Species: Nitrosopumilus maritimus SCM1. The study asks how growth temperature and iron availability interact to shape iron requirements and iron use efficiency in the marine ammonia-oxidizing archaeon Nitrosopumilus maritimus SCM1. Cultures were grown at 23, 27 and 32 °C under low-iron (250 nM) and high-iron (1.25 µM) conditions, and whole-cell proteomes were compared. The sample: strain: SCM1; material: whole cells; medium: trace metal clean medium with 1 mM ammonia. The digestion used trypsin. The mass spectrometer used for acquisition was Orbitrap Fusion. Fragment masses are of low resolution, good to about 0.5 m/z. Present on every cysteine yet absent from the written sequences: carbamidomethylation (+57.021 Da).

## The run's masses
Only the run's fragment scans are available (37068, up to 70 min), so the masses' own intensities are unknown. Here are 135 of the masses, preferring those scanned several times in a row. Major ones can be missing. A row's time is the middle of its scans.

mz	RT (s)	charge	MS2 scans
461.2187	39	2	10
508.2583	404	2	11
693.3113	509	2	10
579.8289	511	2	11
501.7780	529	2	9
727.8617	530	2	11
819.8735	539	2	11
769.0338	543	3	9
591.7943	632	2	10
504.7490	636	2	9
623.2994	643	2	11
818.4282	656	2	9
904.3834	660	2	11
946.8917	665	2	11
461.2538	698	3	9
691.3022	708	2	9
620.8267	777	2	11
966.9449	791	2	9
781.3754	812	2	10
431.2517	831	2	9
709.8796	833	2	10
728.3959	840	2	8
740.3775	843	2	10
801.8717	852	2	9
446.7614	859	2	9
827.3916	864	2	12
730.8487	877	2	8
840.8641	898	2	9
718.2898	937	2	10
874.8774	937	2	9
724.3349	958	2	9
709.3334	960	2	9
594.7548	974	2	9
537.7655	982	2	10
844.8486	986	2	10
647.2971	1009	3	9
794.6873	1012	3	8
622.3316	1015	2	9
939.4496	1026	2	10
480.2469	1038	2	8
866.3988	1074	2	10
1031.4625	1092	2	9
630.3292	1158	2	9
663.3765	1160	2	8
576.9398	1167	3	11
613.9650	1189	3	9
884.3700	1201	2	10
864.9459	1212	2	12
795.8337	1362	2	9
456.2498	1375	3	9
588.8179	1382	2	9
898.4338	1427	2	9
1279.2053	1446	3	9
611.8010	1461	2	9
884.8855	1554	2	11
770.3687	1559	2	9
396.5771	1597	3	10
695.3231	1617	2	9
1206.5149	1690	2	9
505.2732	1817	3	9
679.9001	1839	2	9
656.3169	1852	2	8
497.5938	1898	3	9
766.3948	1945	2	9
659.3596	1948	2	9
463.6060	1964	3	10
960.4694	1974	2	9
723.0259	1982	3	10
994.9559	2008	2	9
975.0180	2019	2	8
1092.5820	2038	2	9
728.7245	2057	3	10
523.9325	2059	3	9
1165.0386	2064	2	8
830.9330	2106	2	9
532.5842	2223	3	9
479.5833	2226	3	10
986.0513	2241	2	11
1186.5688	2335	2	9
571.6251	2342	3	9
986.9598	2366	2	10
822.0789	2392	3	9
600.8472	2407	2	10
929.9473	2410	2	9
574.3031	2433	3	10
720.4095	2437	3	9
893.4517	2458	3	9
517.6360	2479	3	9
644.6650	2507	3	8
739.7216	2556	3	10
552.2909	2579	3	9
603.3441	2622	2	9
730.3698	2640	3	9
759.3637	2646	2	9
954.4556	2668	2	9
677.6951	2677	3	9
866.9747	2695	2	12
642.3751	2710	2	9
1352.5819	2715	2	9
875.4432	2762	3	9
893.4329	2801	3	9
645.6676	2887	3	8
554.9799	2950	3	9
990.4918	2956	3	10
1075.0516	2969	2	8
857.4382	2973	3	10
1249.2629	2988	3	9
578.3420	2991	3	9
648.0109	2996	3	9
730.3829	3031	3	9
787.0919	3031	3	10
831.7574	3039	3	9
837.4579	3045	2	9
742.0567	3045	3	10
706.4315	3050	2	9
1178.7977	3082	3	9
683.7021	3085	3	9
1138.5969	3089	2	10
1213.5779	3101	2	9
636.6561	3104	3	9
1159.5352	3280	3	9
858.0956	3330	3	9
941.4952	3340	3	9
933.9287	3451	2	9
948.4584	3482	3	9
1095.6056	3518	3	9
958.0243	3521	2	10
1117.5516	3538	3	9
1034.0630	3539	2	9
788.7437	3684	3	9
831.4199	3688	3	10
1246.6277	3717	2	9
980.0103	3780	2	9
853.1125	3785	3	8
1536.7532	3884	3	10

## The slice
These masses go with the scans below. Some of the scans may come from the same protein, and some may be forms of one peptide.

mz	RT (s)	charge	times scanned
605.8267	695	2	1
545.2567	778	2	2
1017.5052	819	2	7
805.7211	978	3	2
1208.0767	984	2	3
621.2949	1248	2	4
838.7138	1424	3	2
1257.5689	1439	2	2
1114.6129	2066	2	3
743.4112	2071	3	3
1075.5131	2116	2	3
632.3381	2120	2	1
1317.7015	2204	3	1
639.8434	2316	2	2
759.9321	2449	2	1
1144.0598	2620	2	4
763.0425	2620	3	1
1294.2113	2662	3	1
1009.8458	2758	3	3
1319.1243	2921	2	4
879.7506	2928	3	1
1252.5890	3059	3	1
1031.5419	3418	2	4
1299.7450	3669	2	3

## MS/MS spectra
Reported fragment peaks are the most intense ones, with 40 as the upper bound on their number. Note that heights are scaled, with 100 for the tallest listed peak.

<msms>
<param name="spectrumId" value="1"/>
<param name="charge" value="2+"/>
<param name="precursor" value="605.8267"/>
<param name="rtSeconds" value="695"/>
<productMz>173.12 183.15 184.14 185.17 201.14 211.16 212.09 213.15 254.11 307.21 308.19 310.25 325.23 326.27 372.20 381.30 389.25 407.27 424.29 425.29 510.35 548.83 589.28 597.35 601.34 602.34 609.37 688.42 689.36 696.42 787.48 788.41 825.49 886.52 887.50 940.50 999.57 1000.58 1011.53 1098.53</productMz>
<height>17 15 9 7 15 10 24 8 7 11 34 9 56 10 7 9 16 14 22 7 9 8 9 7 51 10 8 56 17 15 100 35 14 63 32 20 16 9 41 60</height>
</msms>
Labelled peaks: 389.25: y4 | 601.34: y6 +PD | 688.42: y7 +S | 787.48: y8 +V | 886.52: y9 +V | 999.57: y10 +L | 548.83: y11^2+ +P | 212.09: b2 +NP | 325.23: b3 +L | 424.29: b4 +V | 372.20: y4-NH3 | 307.21: b3-H2O | 308.19: b3-NH3 | 407.27: b4-NH3 | 425.29: b4 M+1 | 602.34: y6 M+1 | 689.36: y7 M+1 | 788.41: y8 M+1 | 887.50: y9 M+1 | 1000.58: y10 M+1
Sequence: NPLVVSPDQGGK - 99%

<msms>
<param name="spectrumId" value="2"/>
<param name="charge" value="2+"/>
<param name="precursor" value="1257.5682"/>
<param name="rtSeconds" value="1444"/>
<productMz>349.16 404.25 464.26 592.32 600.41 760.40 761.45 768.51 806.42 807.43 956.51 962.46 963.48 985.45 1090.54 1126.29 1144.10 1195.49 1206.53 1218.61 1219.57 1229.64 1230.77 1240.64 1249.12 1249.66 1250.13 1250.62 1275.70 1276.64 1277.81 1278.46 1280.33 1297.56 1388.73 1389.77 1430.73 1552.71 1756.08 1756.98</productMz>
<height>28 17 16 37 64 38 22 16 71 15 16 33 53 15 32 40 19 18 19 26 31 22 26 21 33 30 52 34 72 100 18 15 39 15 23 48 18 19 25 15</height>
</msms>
Labelled peaks: 349.16: y3 +SSR | 464.26: y4 +D | 592.32: y5 +Q | 806.42: y7 +TI | 962.46: y9 +GV | 1090.54: y10 +Q | 1218.61: y12 +GA | 1275.70: y13 +G | 1388.73: y14 +L | 963.48: b10 | 1126.29: b11 +Y | 1552.71: b16 | 1278.46: b13-H2O | 807.43: y7 M+1
Sequence: LGSSDSGDDEYLGGAQGVTIQDSSR - 90%

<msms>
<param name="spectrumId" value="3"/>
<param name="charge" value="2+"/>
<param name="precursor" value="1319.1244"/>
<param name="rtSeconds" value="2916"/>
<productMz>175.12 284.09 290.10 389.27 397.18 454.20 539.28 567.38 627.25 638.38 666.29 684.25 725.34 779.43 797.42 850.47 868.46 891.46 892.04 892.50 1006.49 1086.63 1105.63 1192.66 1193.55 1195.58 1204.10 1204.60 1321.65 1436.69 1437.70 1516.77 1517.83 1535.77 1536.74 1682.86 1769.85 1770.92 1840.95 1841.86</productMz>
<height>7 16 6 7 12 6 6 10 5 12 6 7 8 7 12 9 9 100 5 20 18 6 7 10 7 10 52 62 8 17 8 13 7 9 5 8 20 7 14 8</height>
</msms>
Labelled peaks: 175.12: y1 +R | 290.10: y2 +D | 389.27: y3 +V | 891.46: y7 | 1006.49: y8 +D | 1105.63: y9 +V | 1192.66: y10 +S | 1321.65: y11 +E | 1436.69: y12 +D | 1535.77: y13 +V | 1682.86: y14 +F | 1769.85: y15 +S | 1840.95: y16 +A | 1204.10: y22^2+ | 627.25: b6 | 684.25: b7 +G | 797.42: b8 +L | 868.46: b9 +A | 779.43: b8-H2O | 850.47: b9-H2O | 1193.55: y10 M+1 | 1437.70: y12 M+1 | 1536.74: y13 M+1 | 1770.92: y15 M+1 | 1841.86: y16 M+1
Sequence: TEPGELGLASFVDESVDPQNYVDR - 99%

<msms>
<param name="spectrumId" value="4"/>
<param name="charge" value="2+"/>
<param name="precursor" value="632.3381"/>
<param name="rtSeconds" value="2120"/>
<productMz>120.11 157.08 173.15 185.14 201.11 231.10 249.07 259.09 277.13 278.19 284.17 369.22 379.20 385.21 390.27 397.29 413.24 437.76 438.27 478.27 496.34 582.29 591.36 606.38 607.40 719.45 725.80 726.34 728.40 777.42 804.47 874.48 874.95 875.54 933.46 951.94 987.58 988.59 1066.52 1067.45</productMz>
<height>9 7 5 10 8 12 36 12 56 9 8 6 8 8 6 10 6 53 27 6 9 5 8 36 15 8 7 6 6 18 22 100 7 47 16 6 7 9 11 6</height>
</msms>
Labelled peaks: 278.19: y2 +MK | 379.20: y3 +T | 478.27: y4 +V | 591.36: y5 +I | 777.42: y7 +GE | 874.48: y8 +P | 437.76: y8^2+ | 987.58: y9 +L | 277.13: b2 +EF | 390.27: b3 +L | 259.09: b2-H2O | 249.07: a2 | 120.11: imm. F
Sequence: EFLPGEIVTMK - 99%

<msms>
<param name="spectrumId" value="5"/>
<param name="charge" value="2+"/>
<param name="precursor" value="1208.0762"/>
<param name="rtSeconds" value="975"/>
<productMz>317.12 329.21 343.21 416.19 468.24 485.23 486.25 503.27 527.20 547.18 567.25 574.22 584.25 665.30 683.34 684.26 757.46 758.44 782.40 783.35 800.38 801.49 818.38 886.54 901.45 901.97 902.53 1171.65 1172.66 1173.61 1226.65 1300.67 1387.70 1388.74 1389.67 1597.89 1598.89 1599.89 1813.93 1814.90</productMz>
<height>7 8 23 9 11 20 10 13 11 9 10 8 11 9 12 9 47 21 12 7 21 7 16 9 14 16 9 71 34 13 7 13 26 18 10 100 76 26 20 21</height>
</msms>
Labelled peaks: 343.21: y3 +PVK | 757.46: y7 | 886.54: y8 +E | 1171.65: y11 +PTS | 1300.67: y12 +E | 1387.70: y13 +S | 1597.89: y15 +PI | 1813.93: y17 +SE | 329.21: b3 +VND | 416.19: b4 +S | 503.27: b5 +S | 818.38: b8 +VSE | 485.23: b5-H2O | 584.25: b6-H2O | 800.38: b8-H2O | 1226.65: b12-H2O | 574.22: a6 | 758.44: y7 M+1 | 1172.66: y11 M+1 | 1388.74: y13 M+1 | 1598.89: y15 M+1 | 1814.90: y17 M+1
Sequence: VNDSSVSEPISEPTSEPTSEPVK - 99%

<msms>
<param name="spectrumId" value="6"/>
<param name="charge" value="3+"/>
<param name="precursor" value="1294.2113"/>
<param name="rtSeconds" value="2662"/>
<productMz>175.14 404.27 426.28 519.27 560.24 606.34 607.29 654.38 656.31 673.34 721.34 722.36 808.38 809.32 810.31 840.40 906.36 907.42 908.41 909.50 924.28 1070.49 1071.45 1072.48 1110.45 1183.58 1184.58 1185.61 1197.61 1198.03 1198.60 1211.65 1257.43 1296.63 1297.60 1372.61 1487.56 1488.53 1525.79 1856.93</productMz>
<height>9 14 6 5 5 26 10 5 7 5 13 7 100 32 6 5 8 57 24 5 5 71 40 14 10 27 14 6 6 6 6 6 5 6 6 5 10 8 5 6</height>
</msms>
Labelled peaks: 175.14: y1 +R | 404.27: y3 +ND | 519.27: y4 +D | 606.34: y5 +S | 721.34: y6 +D | 808.38: y7 +S | 907.42: y8 +V | 1070.49: y9 +Y | 1183.58: y10 +L | 1296.63: y11 +L | 1525.79: y13 +ND | 1197.61: y22^2+ | 924.28: b9 | 1110.45: b11 +GE | 1257.43: b12 +F | 1372.61: b13 +D | 1487.56: b14 +D | 906.36: b9-H2O | 607.29: y5 M+1 | 722.36: y6 M+1 | 809.32: y7 M+1 | 908.41: y8 M+1 | 1071.45: y9 M+1 | 1184.58: y10 M+1 | 1488.53: b14 M+1
Sequence: EFGSSGDDEGEFDDPSGLALNSENDLLYVSDSDNDR - 90%

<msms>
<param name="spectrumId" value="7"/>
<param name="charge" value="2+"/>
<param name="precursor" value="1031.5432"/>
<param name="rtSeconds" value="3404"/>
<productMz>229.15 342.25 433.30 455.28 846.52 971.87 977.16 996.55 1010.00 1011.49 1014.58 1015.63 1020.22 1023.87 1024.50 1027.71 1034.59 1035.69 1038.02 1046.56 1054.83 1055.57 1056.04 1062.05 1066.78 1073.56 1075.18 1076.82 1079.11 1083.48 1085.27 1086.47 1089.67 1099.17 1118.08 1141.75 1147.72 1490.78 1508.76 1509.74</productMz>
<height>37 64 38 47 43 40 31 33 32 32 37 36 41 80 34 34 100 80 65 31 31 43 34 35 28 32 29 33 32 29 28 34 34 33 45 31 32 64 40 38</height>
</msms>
Labelled peaks: 433.30: y4 | 846.52: y9 | 1034.59: y11 +ST | 1147.72: y12 +I | 1508.76: y15 +DDM | 229.15: b2 +DL | 342.25: b3 +I | 455.28: b4 +L | 1035.69: y11 M+1 | 1509.74: y15 M+1
Sequence: DLILVDDMISTGGSIVNATK - 90%

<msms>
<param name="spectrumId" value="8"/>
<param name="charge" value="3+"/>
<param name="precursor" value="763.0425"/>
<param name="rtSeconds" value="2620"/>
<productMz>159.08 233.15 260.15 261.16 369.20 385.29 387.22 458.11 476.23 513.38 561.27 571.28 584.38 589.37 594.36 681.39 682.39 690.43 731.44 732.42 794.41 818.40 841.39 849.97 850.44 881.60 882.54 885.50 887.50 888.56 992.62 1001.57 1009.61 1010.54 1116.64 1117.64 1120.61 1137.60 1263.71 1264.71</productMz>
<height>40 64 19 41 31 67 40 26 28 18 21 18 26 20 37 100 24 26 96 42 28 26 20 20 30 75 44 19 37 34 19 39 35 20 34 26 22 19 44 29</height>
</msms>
Labelled peaks: 260.15: y2 +IK | 594.36: y5 +GYN | 681.39: y6 +S | 794.41: y7 +I | 881.60: y8 +S | 1009.61: y9 +Q | 1137.60: y10 +Q | 849.97: y15^2+ | 885.50: y16^2+ +A | 387.22: b3 +LSW | 589.37: b5 +MA | 992.62: y9-NH3 | 1120.61: y10-NH3 | 369.20: b3-H2O | 571.28: b5-H2O | 561.27: a5 | 841.39: y15-NH3^2+ or y15-H2O^2+ | 159.08: imm. W | 682.39: y6 M+1 | 882.54: y8 M+1 | 1010.54: y9 M+1
Sequence: LSWMAPSETFQQSISGYNIK - 99%

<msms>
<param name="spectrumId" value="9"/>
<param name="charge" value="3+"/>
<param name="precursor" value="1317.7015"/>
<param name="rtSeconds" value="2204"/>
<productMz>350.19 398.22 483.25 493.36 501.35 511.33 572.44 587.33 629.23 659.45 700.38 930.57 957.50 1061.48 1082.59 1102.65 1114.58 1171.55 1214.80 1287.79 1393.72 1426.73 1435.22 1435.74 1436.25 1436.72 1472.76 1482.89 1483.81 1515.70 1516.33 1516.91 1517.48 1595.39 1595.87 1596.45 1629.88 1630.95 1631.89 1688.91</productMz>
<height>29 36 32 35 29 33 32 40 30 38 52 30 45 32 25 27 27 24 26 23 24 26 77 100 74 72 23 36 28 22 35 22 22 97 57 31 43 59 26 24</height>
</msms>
Labelled peaks: 572.44: y5 | 659.45: y6 +S | 930.57: y9 +SAI | 501.35: y10^2+ +A | 1102.65: y11 +T | 1482.89: y15 | 1114.58: y22^2+ | 1393.72: y28^2+ | 1472.76: y30^2+ +SA | 1515.70: y31^2+ +S | 350.19: b3 +VYS | 1435.74: b15-H2O | 1483.81: y15 M+1
Sequence: VYSINSVGTSSASSIATVKPESTTTPVALTASAISPSQIK - 90%

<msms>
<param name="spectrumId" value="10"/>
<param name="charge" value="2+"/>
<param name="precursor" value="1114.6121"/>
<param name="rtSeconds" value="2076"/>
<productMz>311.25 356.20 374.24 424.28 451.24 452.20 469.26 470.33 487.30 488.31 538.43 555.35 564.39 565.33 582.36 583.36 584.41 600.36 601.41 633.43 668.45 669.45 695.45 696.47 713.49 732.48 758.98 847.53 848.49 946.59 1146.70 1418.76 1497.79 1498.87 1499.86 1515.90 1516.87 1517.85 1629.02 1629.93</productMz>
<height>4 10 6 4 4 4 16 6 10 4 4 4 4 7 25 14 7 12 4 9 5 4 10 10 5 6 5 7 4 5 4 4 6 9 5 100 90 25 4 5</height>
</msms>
Labelled peaks: 633.43: y6 | 732.48: y7 +V | 847.53: y8 +D | 946.59: y9 +V | 1146.70: y11 +SI | 1418.76: y14 +GNT | 1515.90: y15 +P | 1629.02: y16 +I | 600.36: b6 | 713.49: b7 +I | 1497.79: y15-H2O | 1498.87: y15-NH3 | 582.36: b6-H2O | 695.45: b7-H2O | 696.47: b7-NH3 | 601.41: b6 M+1 | 848.49: y8 M+1 | 1499.86: y15-NH3 M+1 | 1516.87: y15 M+1
Sequence: IISANTIPGNTSIVDVSNTIAK - 90%

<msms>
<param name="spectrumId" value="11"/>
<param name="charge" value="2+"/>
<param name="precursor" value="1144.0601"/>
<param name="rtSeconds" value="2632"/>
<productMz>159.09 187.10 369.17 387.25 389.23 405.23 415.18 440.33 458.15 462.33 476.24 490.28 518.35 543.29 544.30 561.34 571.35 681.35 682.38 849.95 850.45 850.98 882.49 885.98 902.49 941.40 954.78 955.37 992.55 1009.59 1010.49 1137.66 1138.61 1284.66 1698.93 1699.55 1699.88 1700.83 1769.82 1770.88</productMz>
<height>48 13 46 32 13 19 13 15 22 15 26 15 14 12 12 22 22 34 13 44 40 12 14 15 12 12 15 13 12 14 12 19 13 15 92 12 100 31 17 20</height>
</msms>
The same neutral mass as scan 8, at another charge and at about the same time. Recurring here: that scan's b3, y6, y9, y10 and y15^2+.
Labelled peaks: 681.35: y6 | 1009.59: y9 +QSI | 1137.66: y10 +Q | 1284.66: y11 +F | 1698.93: y15 | 849.95: y15^2+ | 1769.82: y16 +A | 387.25: b3 +LSW | 518.35: b4 +M | 902.49: b8 | 992.55: y9-NH3 | 369.17: b3-H2O | 571.35: b5-H2O | 490.28: a4 | 561.34: a5 | 159.09: imm. W | 682.38: y6 M+1 | 1138.61: y10 M+1 | 1770.88: y16 M+1
Sequence: LSWMAPSETFQQSISGYNIK - 90%

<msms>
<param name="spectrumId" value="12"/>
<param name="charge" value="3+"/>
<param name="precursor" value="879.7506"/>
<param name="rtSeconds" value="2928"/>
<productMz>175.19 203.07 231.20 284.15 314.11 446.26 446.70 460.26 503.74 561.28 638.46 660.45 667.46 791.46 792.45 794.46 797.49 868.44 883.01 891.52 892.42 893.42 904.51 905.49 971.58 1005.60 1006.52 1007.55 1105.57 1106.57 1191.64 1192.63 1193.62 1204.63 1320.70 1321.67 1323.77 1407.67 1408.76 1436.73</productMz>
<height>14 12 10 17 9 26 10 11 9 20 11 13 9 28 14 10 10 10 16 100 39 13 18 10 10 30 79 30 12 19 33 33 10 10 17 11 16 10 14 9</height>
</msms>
Same neutral mass as scan 3, in a different charge state and at about the same time. Shared peaks include that scan's b9, y1, y7, y8, y9, y10, y11 and y12.
Labelled peaks: 175.19: y1 +R | 794.46: y6 | 891.52: y7 +P | 446.26: y7^2+ | 1006.52: y8 +D | 503.74: y8^2+ | 1105.57: y9 +V | 1192.63: y10 +S | 1321.67: y11 +E | 1436.73: y12 +D | 231.20: b2 +TE | 797.49: b8 | 868.44: b9 +A | 203.07: a2 | 892.42: y7 M+1 | 1007.55: y8 M+1 | 1193.62: y10 M+1
Sequence: TEPGELGLASFVDESVDPQNYVDR - 99%

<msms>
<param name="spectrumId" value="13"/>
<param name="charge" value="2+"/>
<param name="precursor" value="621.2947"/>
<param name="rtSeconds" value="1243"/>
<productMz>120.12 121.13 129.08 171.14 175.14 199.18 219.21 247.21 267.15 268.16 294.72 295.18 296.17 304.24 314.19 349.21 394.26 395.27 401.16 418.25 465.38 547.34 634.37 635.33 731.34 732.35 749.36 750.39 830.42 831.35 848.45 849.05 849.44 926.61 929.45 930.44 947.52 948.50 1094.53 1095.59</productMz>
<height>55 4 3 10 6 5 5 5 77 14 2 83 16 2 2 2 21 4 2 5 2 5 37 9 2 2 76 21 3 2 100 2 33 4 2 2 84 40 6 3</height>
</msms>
Labelled peaks: 175.14: y1 +R | 304.24: y2 +E | 418.25: y3 +N | 547.34: y4 +E | 634.37: y5 +S | 749.36: y6 +D | 848.45: y7 +V | 947.52: y8 +V | 1094.53: y9 +F | 295.18: b2 +FF | 394.26: b3 +V | 401.16: y3-NH3 | 731.34: y6-H2O | 732.35: y6-NH3 | 830.42: y7-H2O | 929.45: y8-H2O | 267.15: a2 | 465.38: a4 | 395.27: b3 M+1 | 635.33: y5 M+1 | 750.39: y6 M+1 | 948.50: y8 M+1 | 1095.59: y9 M+1
Sequence: FFVVDSENER - 99%

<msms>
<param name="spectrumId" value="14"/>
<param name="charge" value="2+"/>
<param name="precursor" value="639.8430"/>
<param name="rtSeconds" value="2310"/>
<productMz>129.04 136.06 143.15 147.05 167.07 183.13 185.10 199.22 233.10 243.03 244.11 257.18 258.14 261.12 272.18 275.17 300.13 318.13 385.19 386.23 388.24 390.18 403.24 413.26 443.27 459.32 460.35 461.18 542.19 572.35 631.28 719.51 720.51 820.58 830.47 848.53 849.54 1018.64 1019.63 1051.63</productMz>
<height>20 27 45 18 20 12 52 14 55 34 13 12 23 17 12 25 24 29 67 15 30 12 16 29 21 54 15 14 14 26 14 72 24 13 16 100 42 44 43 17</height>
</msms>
Labelled peaks: 147.05: y1 +K | 275.17: y2 +Q | 388.24: y3 +L | 459.32: y4 +A | 572.35: y5 +I | 719.51: y6 +F | 848.53: y7 +E | 1018.64: y9 +GI | 261.12: b2 +EM | 318.13: b3 +G | 129.04: y1-H2O | 257.18: y2-H2O | 258.14: y2-NH3 | 830.47: y7-H2O | 243.03: b2-H2O | 300.13: b3-H2O | 413.26: b4-H2O | 542.19: b5-H2O | 233.10: a2 | 403.24: a4 | 460.35: y4 M+1 | 720.51: y6 M+1 | 849.54: y7 M+1
Sequence: EMGIEFIALQK - 99%

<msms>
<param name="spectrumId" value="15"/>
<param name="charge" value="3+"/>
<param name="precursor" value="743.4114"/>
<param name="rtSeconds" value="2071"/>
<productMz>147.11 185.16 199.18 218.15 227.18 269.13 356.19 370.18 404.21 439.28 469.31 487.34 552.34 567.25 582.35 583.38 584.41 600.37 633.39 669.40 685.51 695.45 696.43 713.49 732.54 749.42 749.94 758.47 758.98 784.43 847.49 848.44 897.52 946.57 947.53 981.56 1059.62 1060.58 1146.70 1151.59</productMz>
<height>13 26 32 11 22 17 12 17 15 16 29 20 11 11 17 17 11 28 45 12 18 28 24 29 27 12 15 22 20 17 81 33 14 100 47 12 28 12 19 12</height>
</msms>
The same neutral mass as scan 10, in a different charge state and at about the same time. The peaks in common include that scan's b6, b7, y6, y7, y8, y9 and y11.
Labelled peaks: 147.11: y1 +K | 218.15: y2 +A | 633.39: y6 | 732.54: y7 +V | 847.49: y8 +D | 946.57: y9 +V | 1059.62: y10 +I | 1146.70: y11 +S | 758.47: y15^2+ | 227.18: b2 +II | 600.37: b6 | 713.49: b7 +I | 981.56: b10 +PGN | 582.35: b6-H2O | 583.38: b6-NH3 | 695.45: b7-H2O | 199.18: a2 | 848.44: y8 M+1 | 947.53: y9 M+1 | 1060.58: y10 M+1
Sequence: IISANTIPGNTSIVDVSNTIAK - 99%

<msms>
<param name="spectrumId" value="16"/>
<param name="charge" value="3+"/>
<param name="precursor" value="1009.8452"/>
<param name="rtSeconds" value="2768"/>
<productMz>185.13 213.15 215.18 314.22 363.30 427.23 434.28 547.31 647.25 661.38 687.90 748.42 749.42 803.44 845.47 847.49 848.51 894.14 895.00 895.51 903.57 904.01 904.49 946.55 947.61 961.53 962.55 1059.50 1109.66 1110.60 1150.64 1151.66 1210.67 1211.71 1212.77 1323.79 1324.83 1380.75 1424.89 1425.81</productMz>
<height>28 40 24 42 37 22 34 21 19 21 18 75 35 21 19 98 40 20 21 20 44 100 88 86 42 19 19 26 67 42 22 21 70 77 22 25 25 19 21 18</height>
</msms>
Labelled peaks: 363.30: y3 +TDK | 434.28: y4 +A | 547.31: y5 +L | 661.38: y6 +N | 748.42: y7 +S | 847.49: y8 +V | 946.55: y9 +V | 1109.66: y10 +Y | 1210.67: y11 +T | 1323.79: y12 +L | 1424.89: y13 +T | 213.15: b2 +VL | 314.22: b3 +T | 845.47: b8 | 1059.50: b10 +DV | 904.01: y17-H2O^2+ | 185.13: a2 | 749.42: y7 M+1 | 848.51: y8 M+1 | 947.61: y9 M+1 | 1110.60: y10 M+1 | 1425.81: y13 M+1
Sequence: VLTPGVYDDVGSTNGQTLTYVVSNLATDK - 99%

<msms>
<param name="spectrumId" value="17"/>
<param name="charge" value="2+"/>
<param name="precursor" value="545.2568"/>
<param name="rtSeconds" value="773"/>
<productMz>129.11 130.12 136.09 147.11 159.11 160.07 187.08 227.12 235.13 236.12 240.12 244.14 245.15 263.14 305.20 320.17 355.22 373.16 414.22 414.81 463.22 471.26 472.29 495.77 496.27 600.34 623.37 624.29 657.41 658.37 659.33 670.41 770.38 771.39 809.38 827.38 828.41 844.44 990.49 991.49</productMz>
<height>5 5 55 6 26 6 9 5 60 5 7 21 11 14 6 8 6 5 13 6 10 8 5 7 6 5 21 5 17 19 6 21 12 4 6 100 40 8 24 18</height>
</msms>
Labelled peaks: 147.11: y1 +K | 305.20: y3 +GT | 463.22: y5 +GT | 623.37: y6 +C | 770.38: y7 +F | 827.38: y8 +G | 414.22: y8^2+ | 990.49: y9 +Y | 495.77: y9^2+ | 263.14: b2 +VY | 320.17: b3 +G | 129.11: y1-H2O | 130.12: y1-NH3 | 809.38: y8-H2O | 235.13: a2 | 136.09: imm. Y | 624.29: y6 M+1 | 771.39: y7 M+1 | 828.41: y8 M+1 | 991.49: y9 M+1
Sequence: VYGFCGTGTK - 99%

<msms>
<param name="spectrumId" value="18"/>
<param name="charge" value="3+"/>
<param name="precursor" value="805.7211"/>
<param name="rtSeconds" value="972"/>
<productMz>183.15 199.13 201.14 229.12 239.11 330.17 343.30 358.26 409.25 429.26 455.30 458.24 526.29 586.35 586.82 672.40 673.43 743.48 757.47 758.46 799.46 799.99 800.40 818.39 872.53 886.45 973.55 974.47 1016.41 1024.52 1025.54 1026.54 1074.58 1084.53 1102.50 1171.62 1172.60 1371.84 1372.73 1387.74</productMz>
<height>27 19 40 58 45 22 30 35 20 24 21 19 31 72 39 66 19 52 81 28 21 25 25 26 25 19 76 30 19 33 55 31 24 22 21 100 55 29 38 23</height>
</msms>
Same neutral mass as scan 5, in a different charge state and at about the same time. The peaks in common include that scan's b8, y3, y7, y8, y11 and y13.
Labelled peaks: 343.30: y3 +PVK | 757.47: y7 | 886.45: y8 +E | 973.55: y9 +S | 1074.58: y10 +T | 1171.62: y11 +P | 586.35: y11^2+ | 1387.74: y13 +SE | 799.46: y15^2+ +PI | 818.39: b8 | 458.24: b9^2+ +P | 455.30: y4-NH3 | 800.40: b8-H2O | 758.46: y7 M+1 | 974.47: y9 M+1 | 1172.60: y11 M+1
Sequence: VNDSSVSEPISEPTSEPTSEPVK - 90%

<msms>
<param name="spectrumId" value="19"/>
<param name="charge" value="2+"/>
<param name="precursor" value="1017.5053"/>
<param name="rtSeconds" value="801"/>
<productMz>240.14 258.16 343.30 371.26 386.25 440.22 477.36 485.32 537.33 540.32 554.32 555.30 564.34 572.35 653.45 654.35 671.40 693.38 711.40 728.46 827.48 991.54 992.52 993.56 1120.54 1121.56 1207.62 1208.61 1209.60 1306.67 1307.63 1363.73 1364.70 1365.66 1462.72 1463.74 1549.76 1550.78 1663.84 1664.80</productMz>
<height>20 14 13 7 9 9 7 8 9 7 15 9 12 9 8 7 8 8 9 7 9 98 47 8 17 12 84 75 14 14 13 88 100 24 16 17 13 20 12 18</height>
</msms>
Labelled peaks: 477.36: y5 | 564.34: y6 +S | 693.38: y7 +E | 991.54: y10 +PSN | 1120.54: y11 +E | 1207.62: y12 +S | 1306.67: y13 +V | 1363.73: y14 +G | 1462.72: y15 +V | 1549.76: y16 +S | 1663.84: y17 +N | 258.16: b3 +VSA | 371.26: b4 +I | 485.32: b5 +N | 572.35: b6 +S | 671.40: b7 +V | 728.46: b8 +G | 827.48: b9 +V | 240.14: b3-H2O | 554.32: b6-H2O | 653.45: b7-H2O | 711.40: b8-NH3 | 343.30: a4 | 992.52: y10 M+1 | 1121.56: y11 M+1 | 1208.61: y12 M+1 | 1307.63: y13 M+1 | 1463.74: y15 M+1
Sequence: VSAINSVGVSEPSNESSATAK - 99%

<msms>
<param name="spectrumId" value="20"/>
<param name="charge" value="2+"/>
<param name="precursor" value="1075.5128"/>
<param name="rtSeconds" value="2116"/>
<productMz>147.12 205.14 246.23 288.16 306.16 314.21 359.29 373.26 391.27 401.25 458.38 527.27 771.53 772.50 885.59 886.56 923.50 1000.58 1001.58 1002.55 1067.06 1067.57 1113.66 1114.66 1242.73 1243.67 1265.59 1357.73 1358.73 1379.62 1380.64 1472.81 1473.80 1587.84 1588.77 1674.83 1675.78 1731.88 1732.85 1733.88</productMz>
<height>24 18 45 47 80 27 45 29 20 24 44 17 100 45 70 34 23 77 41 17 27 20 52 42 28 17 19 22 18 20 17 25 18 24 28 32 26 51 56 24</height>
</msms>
Labelled peaks: 147.12: y1 +K | 246.23: y2 +V | 359.29: y3 +I | 458.38: y4 +V | 771.53: y7 +PTD | 885.59: y8 +N | 1000.58: y9 +D | 1113.66: y10 +L | 1242.73: y11 +E | 1357.73: y12 +D | 1472.81: y13 +D | 1587.84: y14 +D | 1674.83: y15 +S | 1731.88: y16 +G | 205.14: b2 +FG | 306.16: b3 +T | 1265.59: b12 | 1379.62: b13 +N | 288.16: b3-H2O | 401.25: b4-H2O | 391.27: a4 | 772.50: y7 M+1 | 886.56: y8 M+1 | 1001.58: y9 M+1 | 1114.66: y10 M+1 | 1243.67: y11 M+1 | 1358.73: y12 M+1 | 1380.64: b13 M+1 | 1473.80: y13 M+1 | 1588.77: y14 M+1 | 1675.78: y15 M+1 | 1732.85: y16 M+1
Sequence: FGTLGSDDDELDNPTDVIVK - 99%

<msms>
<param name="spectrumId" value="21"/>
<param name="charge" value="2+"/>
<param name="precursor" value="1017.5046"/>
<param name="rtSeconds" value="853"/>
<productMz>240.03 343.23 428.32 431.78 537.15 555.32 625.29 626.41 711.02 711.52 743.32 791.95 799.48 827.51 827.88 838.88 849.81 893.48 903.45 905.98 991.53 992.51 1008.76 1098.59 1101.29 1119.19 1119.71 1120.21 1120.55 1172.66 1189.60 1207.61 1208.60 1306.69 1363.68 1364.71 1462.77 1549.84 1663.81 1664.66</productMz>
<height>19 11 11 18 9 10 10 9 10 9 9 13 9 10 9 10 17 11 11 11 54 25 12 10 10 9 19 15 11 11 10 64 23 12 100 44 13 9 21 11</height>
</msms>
The same precursor as scan 19. Shared peaks include scan 19's y10, y11, y12, y13, y14, y15, y16 and y17.
Labelled peaks: 991.53: y10 | 1120.55: y11 +E | 1207.61: y12 +S | 1306.69: y13 +V | 1363.68: y14 +G | 1462.77: y15 +V | 1549.84: y16 +S | 1663.81: y17 +N | 827.51: b9 | 1189.60: y12-H2O | 240.03: b3-H2O | 555.32: b6-NH3 | 711.52: b8-NH3 | 343.23: a4 | 799.48: a9 | 1008.76: parent-H2O^2+ | 992.51: y10 M+1 | 1208.60: y12 M+1 | 1364.71: y14 M+1 | 1664.66: y17 M+1
Sequence: VSAINSVGVSEPSNESSATAK - 90%

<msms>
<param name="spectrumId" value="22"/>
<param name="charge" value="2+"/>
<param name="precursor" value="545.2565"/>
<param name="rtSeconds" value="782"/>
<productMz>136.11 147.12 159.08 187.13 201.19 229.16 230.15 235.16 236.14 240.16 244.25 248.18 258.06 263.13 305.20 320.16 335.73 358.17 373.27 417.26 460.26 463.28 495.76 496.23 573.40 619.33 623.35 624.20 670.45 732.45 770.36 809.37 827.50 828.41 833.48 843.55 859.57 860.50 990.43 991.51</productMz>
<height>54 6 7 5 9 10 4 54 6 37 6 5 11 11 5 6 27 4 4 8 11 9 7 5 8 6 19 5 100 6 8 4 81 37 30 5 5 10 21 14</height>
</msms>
The same precursor as scan 17 and at about the same time. The peaks in common include scan 17's y1, y3, y5, y6, y7, y8, y9 and y9^2+.
Labelled peaks: 147.12: y1 +K | 248.18: y2 +T | 305.20: y3 +G | 463.28: y5 +GT | 623.35: y6 +C | 770.36: y7 +F | 827.50: y8 +G | 990.43: y9 +Y | 495.76: y9^2+ | 263.13: b2 +VY | 320.16: b3 +G | 809.37: y8-H2O | 235.16: a2 | 136.11: imm. Y | 624.20: y6 M+1 | 828.41: y8 M+1 | 991.51: y9 M+1
Sequence: VYGFCGTGTK - 99%

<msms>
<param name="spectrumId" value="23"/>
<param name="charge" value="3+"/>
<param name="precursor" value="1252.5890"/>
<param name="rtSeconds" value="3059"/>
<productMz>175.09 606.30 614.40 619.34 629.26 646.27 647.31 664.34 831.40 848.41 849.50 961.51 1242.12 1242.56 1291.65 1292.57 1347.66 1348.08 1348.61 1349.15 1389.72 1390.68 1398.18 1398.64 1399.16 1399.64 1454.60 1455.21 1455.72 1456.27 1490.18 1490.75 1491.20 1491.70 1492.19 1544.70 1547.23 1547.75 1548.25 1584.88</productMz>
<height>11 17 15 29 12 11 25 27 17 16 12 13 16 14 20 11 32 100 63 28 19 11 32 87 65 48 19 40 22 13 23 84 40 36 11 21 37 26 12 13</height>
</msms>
Labelled peaks: 175.09: y1 +R | 1291.65: y11 | 1348.08: y24^2+ | 1398.18: y25^2+ +T | 1454.60: y26^2+ +I | 1490.18: y27^2+ +A | 1547.23: y28^2+ +I | 664.34: b6 | 848.41: b8 +IA | 961.51: b9 +I | 1584.88: b30^2+ | 647.31: b6-NH3 | 831.40: b8-NH3 | 646.27: b6-H2O or y11^2+ | 1292.57: y11 M+1
Sequence: IGSENYIAITPDASSNVFSFVHDGLSESETYSYR - 60%; or another sequence or form - 40%

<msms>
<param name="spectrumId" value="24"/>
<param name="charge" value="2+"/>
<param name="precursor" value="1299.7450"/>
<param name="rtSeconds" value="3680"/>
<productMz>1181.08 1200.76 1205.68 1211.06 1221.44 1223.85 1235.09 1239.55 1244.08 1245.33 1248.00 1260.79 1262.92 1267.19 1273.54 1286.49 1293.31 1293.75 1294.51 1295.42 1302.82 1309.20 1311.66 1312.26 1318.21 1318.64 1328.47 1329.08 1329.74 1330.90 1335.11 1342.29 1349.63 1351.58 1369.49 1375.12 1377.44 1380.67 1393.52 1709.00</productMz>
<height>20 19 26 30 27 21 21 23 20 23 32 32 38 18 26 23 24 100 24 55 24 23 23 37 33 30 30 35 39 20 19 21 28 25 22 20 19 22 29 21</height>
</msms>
Labelled peaks: 1709.00: y16
Sequence: SIVVQSIYPPVDTNLIQALSLISK - 60%; or another sequence or form - 40%

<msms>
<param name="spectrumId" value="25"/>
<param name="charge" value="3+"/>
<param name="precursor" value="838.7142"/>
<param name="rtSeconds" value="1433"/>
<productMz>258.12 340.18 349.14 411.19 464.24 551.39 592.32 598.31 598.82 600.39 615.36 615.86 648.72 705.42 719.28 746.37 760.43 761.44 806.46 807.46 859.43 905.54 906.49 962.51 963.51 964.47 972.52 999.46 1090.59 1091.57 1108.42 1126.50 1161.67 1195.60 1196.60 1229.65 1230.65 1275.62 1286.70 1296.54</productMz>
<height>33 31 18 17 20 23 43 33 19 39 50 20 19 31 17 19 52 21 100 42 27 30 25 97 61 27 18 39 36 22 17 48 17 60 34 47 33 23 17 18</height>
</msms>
The same neutral mass as scan 2, in a different charge state and at about the same time. Recurring here: scan 2's b11, y3, y4, y5, y7, y9, y10 and y13.
Labelled peaks: 349.14: y3 +SSR | 464.24: y4 +D | 592.32: y5 +Q | 705.42: y6 +I | 806.46: y7 +T | 905.54: y8 +V | 962.51: y9 +G | 1090.59: y10 +Q | 1161.67: y11 +A | 1275.62: y13 +GG | 258.12: b3 +LGS | 719.28: b8 | 1126.50: b11 +DEY | 1296.54: b13 +LG | 648.72: b13^2+ | 1108.42: b11-H2O | 807.46: y7 M+1 | 963.51: y9 M+1 | 1091.57: y10 M+1
Sequence: LGSSDSGDDEYLGGAQGVTIQDSSR - 99%

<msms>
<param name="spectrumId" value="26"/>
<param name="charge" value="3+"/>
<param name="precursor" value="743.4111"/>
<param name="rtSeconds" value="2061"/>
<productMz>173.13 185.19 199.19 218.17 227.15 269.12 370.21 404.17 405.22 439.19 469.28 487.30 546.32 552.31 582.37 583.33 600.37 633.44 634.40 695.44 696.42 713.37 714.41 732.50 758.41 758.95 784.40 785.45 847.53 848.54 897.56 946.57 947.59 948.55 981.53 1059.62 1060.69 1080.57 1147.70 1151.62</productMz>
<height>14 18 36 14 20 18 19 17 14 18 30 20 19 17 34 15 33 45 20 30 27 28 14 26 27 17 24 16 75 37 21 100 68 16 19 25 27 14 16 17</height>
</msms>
The same precursor as scan 15 and at about the same time. The peaks in common include that scan's b10, y2, y6, y7, y8, y9, y10 and y15^2+.
Labelled peaks: 218.17: y2 +AK | 546.32: y5 +NTI | 633.44: y6 +S | 732.50: y7 +V | 847.53: y8 +D | 946.57: y9 +V | 1059.62: y10 +I | 758.41: y15^2+ | 227.15: b2 +II | 600.37: b6 | 713.37: b7 +I | 981.53: b10 +PGN | 582.37: b6-H2O | 695.44: b7-H2O | 1151.62: b12-H2O | 199.19: a2 | 634.40: y6 M+1 | 848.54: y8 M+1 | 947.59: y9 M+1
Sequence: IISANTIPGNTSIVDVSNTIAK - 99%

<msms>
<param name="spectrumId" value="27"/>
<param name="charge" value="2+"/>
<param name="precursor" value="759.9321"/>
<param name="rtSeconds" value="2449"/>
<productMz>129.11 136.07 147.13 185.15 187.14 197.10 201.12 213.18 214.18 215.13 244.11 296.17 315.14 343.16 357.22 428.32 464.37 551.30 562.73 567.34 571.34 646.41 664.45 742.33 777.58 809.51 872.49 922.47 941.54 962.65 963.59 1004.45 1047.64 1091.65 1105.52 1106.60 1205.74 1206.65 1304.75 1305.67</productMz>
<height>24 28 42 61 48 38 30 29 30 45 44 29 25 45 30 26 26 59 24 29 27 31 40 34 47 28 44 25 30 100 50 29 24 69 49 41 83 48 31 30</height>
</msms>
Labelled peaks: 147.13: y1 +K | 464.37: y4 +FAV | 551.30: y5 +S | 664.45: y6 +L | 777.58: y7 +L | 962.65: y9 +GQ | 1091.65: y10 +E | 1205.74: y11 +N | 1304.75: y12 +V | 215.13: b2 +LT | 428.32: b4 +VN | 742.33: b7 +EGQ | 129.11: y1-H2O | 646.41: y6-H2O | 197.10: b2-H2O | 296.17: b3-H2O | 187.14: a2 | 963.59: y9 M+1 | 1206.65: y11 M+1 | 1305.67: y12 M+1
Sequence: LTVNEGQLLSFAVK - 99%

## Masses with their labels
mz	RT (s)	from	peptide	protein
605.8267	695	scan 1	NPLVVSPDQGGK	Ribose-phosphate pyrophosphokinase (A9A3X0)
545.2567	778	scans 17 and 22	VYGFCGTGTK	Fibronectin type III domain protein (A9A3L1)
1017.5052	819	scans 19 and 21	VSAINSVGVSEPSNESSATAK	Fibronectin type III domain protein (A9A3L1)
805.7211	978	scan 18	VNDSSVSEPISEPTSEPTSEPVK	Fibronectin type III domain protein (A9A3L1)
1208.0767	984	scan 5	VNDSSVSEPISEPTSEPTSEPVK	Fibronectin type III domain protein (A9A3L1)
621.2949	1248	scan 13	FFVVDSENER	Fibronectin type III domain protein (A9A3L1)
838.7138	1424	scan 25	LGSSDSGDDEYLGGAQGVTIQDSSR	Fibronectin type III domain protein (A9A3L1)
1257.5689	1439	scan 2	LGSSDSGDDEYLGGAQGVTIQDSSR	Fibronectin type III domain protein (A9A3L1)
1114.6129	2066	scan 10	IISANTIPGNTSIVDVSNTIAK	Ribose-phosphate pyrophosphokinase (A9A3X0)
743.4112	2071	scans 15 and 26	IISANTIPGNTSIVDVSNTIAK	Ribose-phosphate pyrophosphokinase (A9A3X0)
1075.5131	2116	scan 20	FGTLGSDDDELDNPTDVIVK	Fibronectin type III domain protein (A9A3L1)
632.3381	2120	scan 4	EFLPGEIVTMK	Ribose-phosphate pyrophosphokinase (A9A3X0)
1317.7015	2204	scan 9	VYSINSVGTSSASSIATVKPESTTTPVALTASAISPSQIK	Fibronectin type III domain protein (A9A3L1)
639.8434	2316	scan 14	EMGIEFIALQK	Ribose-phosphate pyrophosphokinase (A9A3X0)
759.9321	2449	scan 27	LTVNEGQLLSFAVK	Fibronectin type III domain protein (A9A3L1)
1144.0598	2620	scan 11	LSWMAPSETFQQSISGYNIK	Fibronectin type III domain protein (A9A3L1)
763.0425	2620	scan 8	LSWMAPSETFQQSISGYNIK	Fibronectin type III domain protein (A9A3L1)
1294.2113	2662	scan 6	EFGSSGDDEGEFDDPSGLALNSENDLLYVSDSDNDR	Fibronectin type III domain protein (A9A3L1)
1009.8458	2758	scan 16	VLTPGVYDDVGSTNGQTLTYVVSNLATDK	Fibronectin type III domain protein (A9A3L1)
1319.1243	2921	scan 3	TEPGELGLASFVDESVDPQNYVDR	Fibronectin type III domain protein (A9A3L1)
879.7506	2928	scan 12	TEPGELGLASFVDESVDPQNYVDR	Fibronectin type III domain protein (A9A3L1)
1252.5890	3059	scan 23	IGSENYIAITPDASSNVFSFVHDGLSESETYSYR (uncertain)	Fibronectin type III domain protein (A9A3L1), if the peptide is right
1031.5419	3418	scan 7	DLILVDDMISTGGSIVNATK	Ribose-phosphate pyrophosphokinase (A9A3X0)
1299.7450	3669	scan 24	SIVVQSIYPPVDTNLIQALSLISK (uncertain)	Ribose-phosphate pyrophosphokinase (A9A3X0), if the peptide is right

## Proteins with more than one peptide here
- Scans 1, 4, 7, 10, 14, 15 and 26: 5 peptides of Ribose-phosphate pyrophosphokinase (Nmar_1774, A9A3X0). These scans cover residues 100-110, 162-173, 182-192, 214-233 and 268-289 of its 292 residues. Scan 24 may belong here too.
- Scans 2, 3, 5, 6, 8, 9, 11, 12, 13, 16, 17, 18, 19, 20, 21, 22, 25 and 27: 12 peptides of Fibronectin type III domain protein (Nmar_1047, A9A3L1). These scans cover residues 18-37, 107-116, 130-154, 240-275, 428-487, 489-517, 638-658, 670-683, 746-792 and 878-887 of its 903 residues. Scan 23 may belong here too.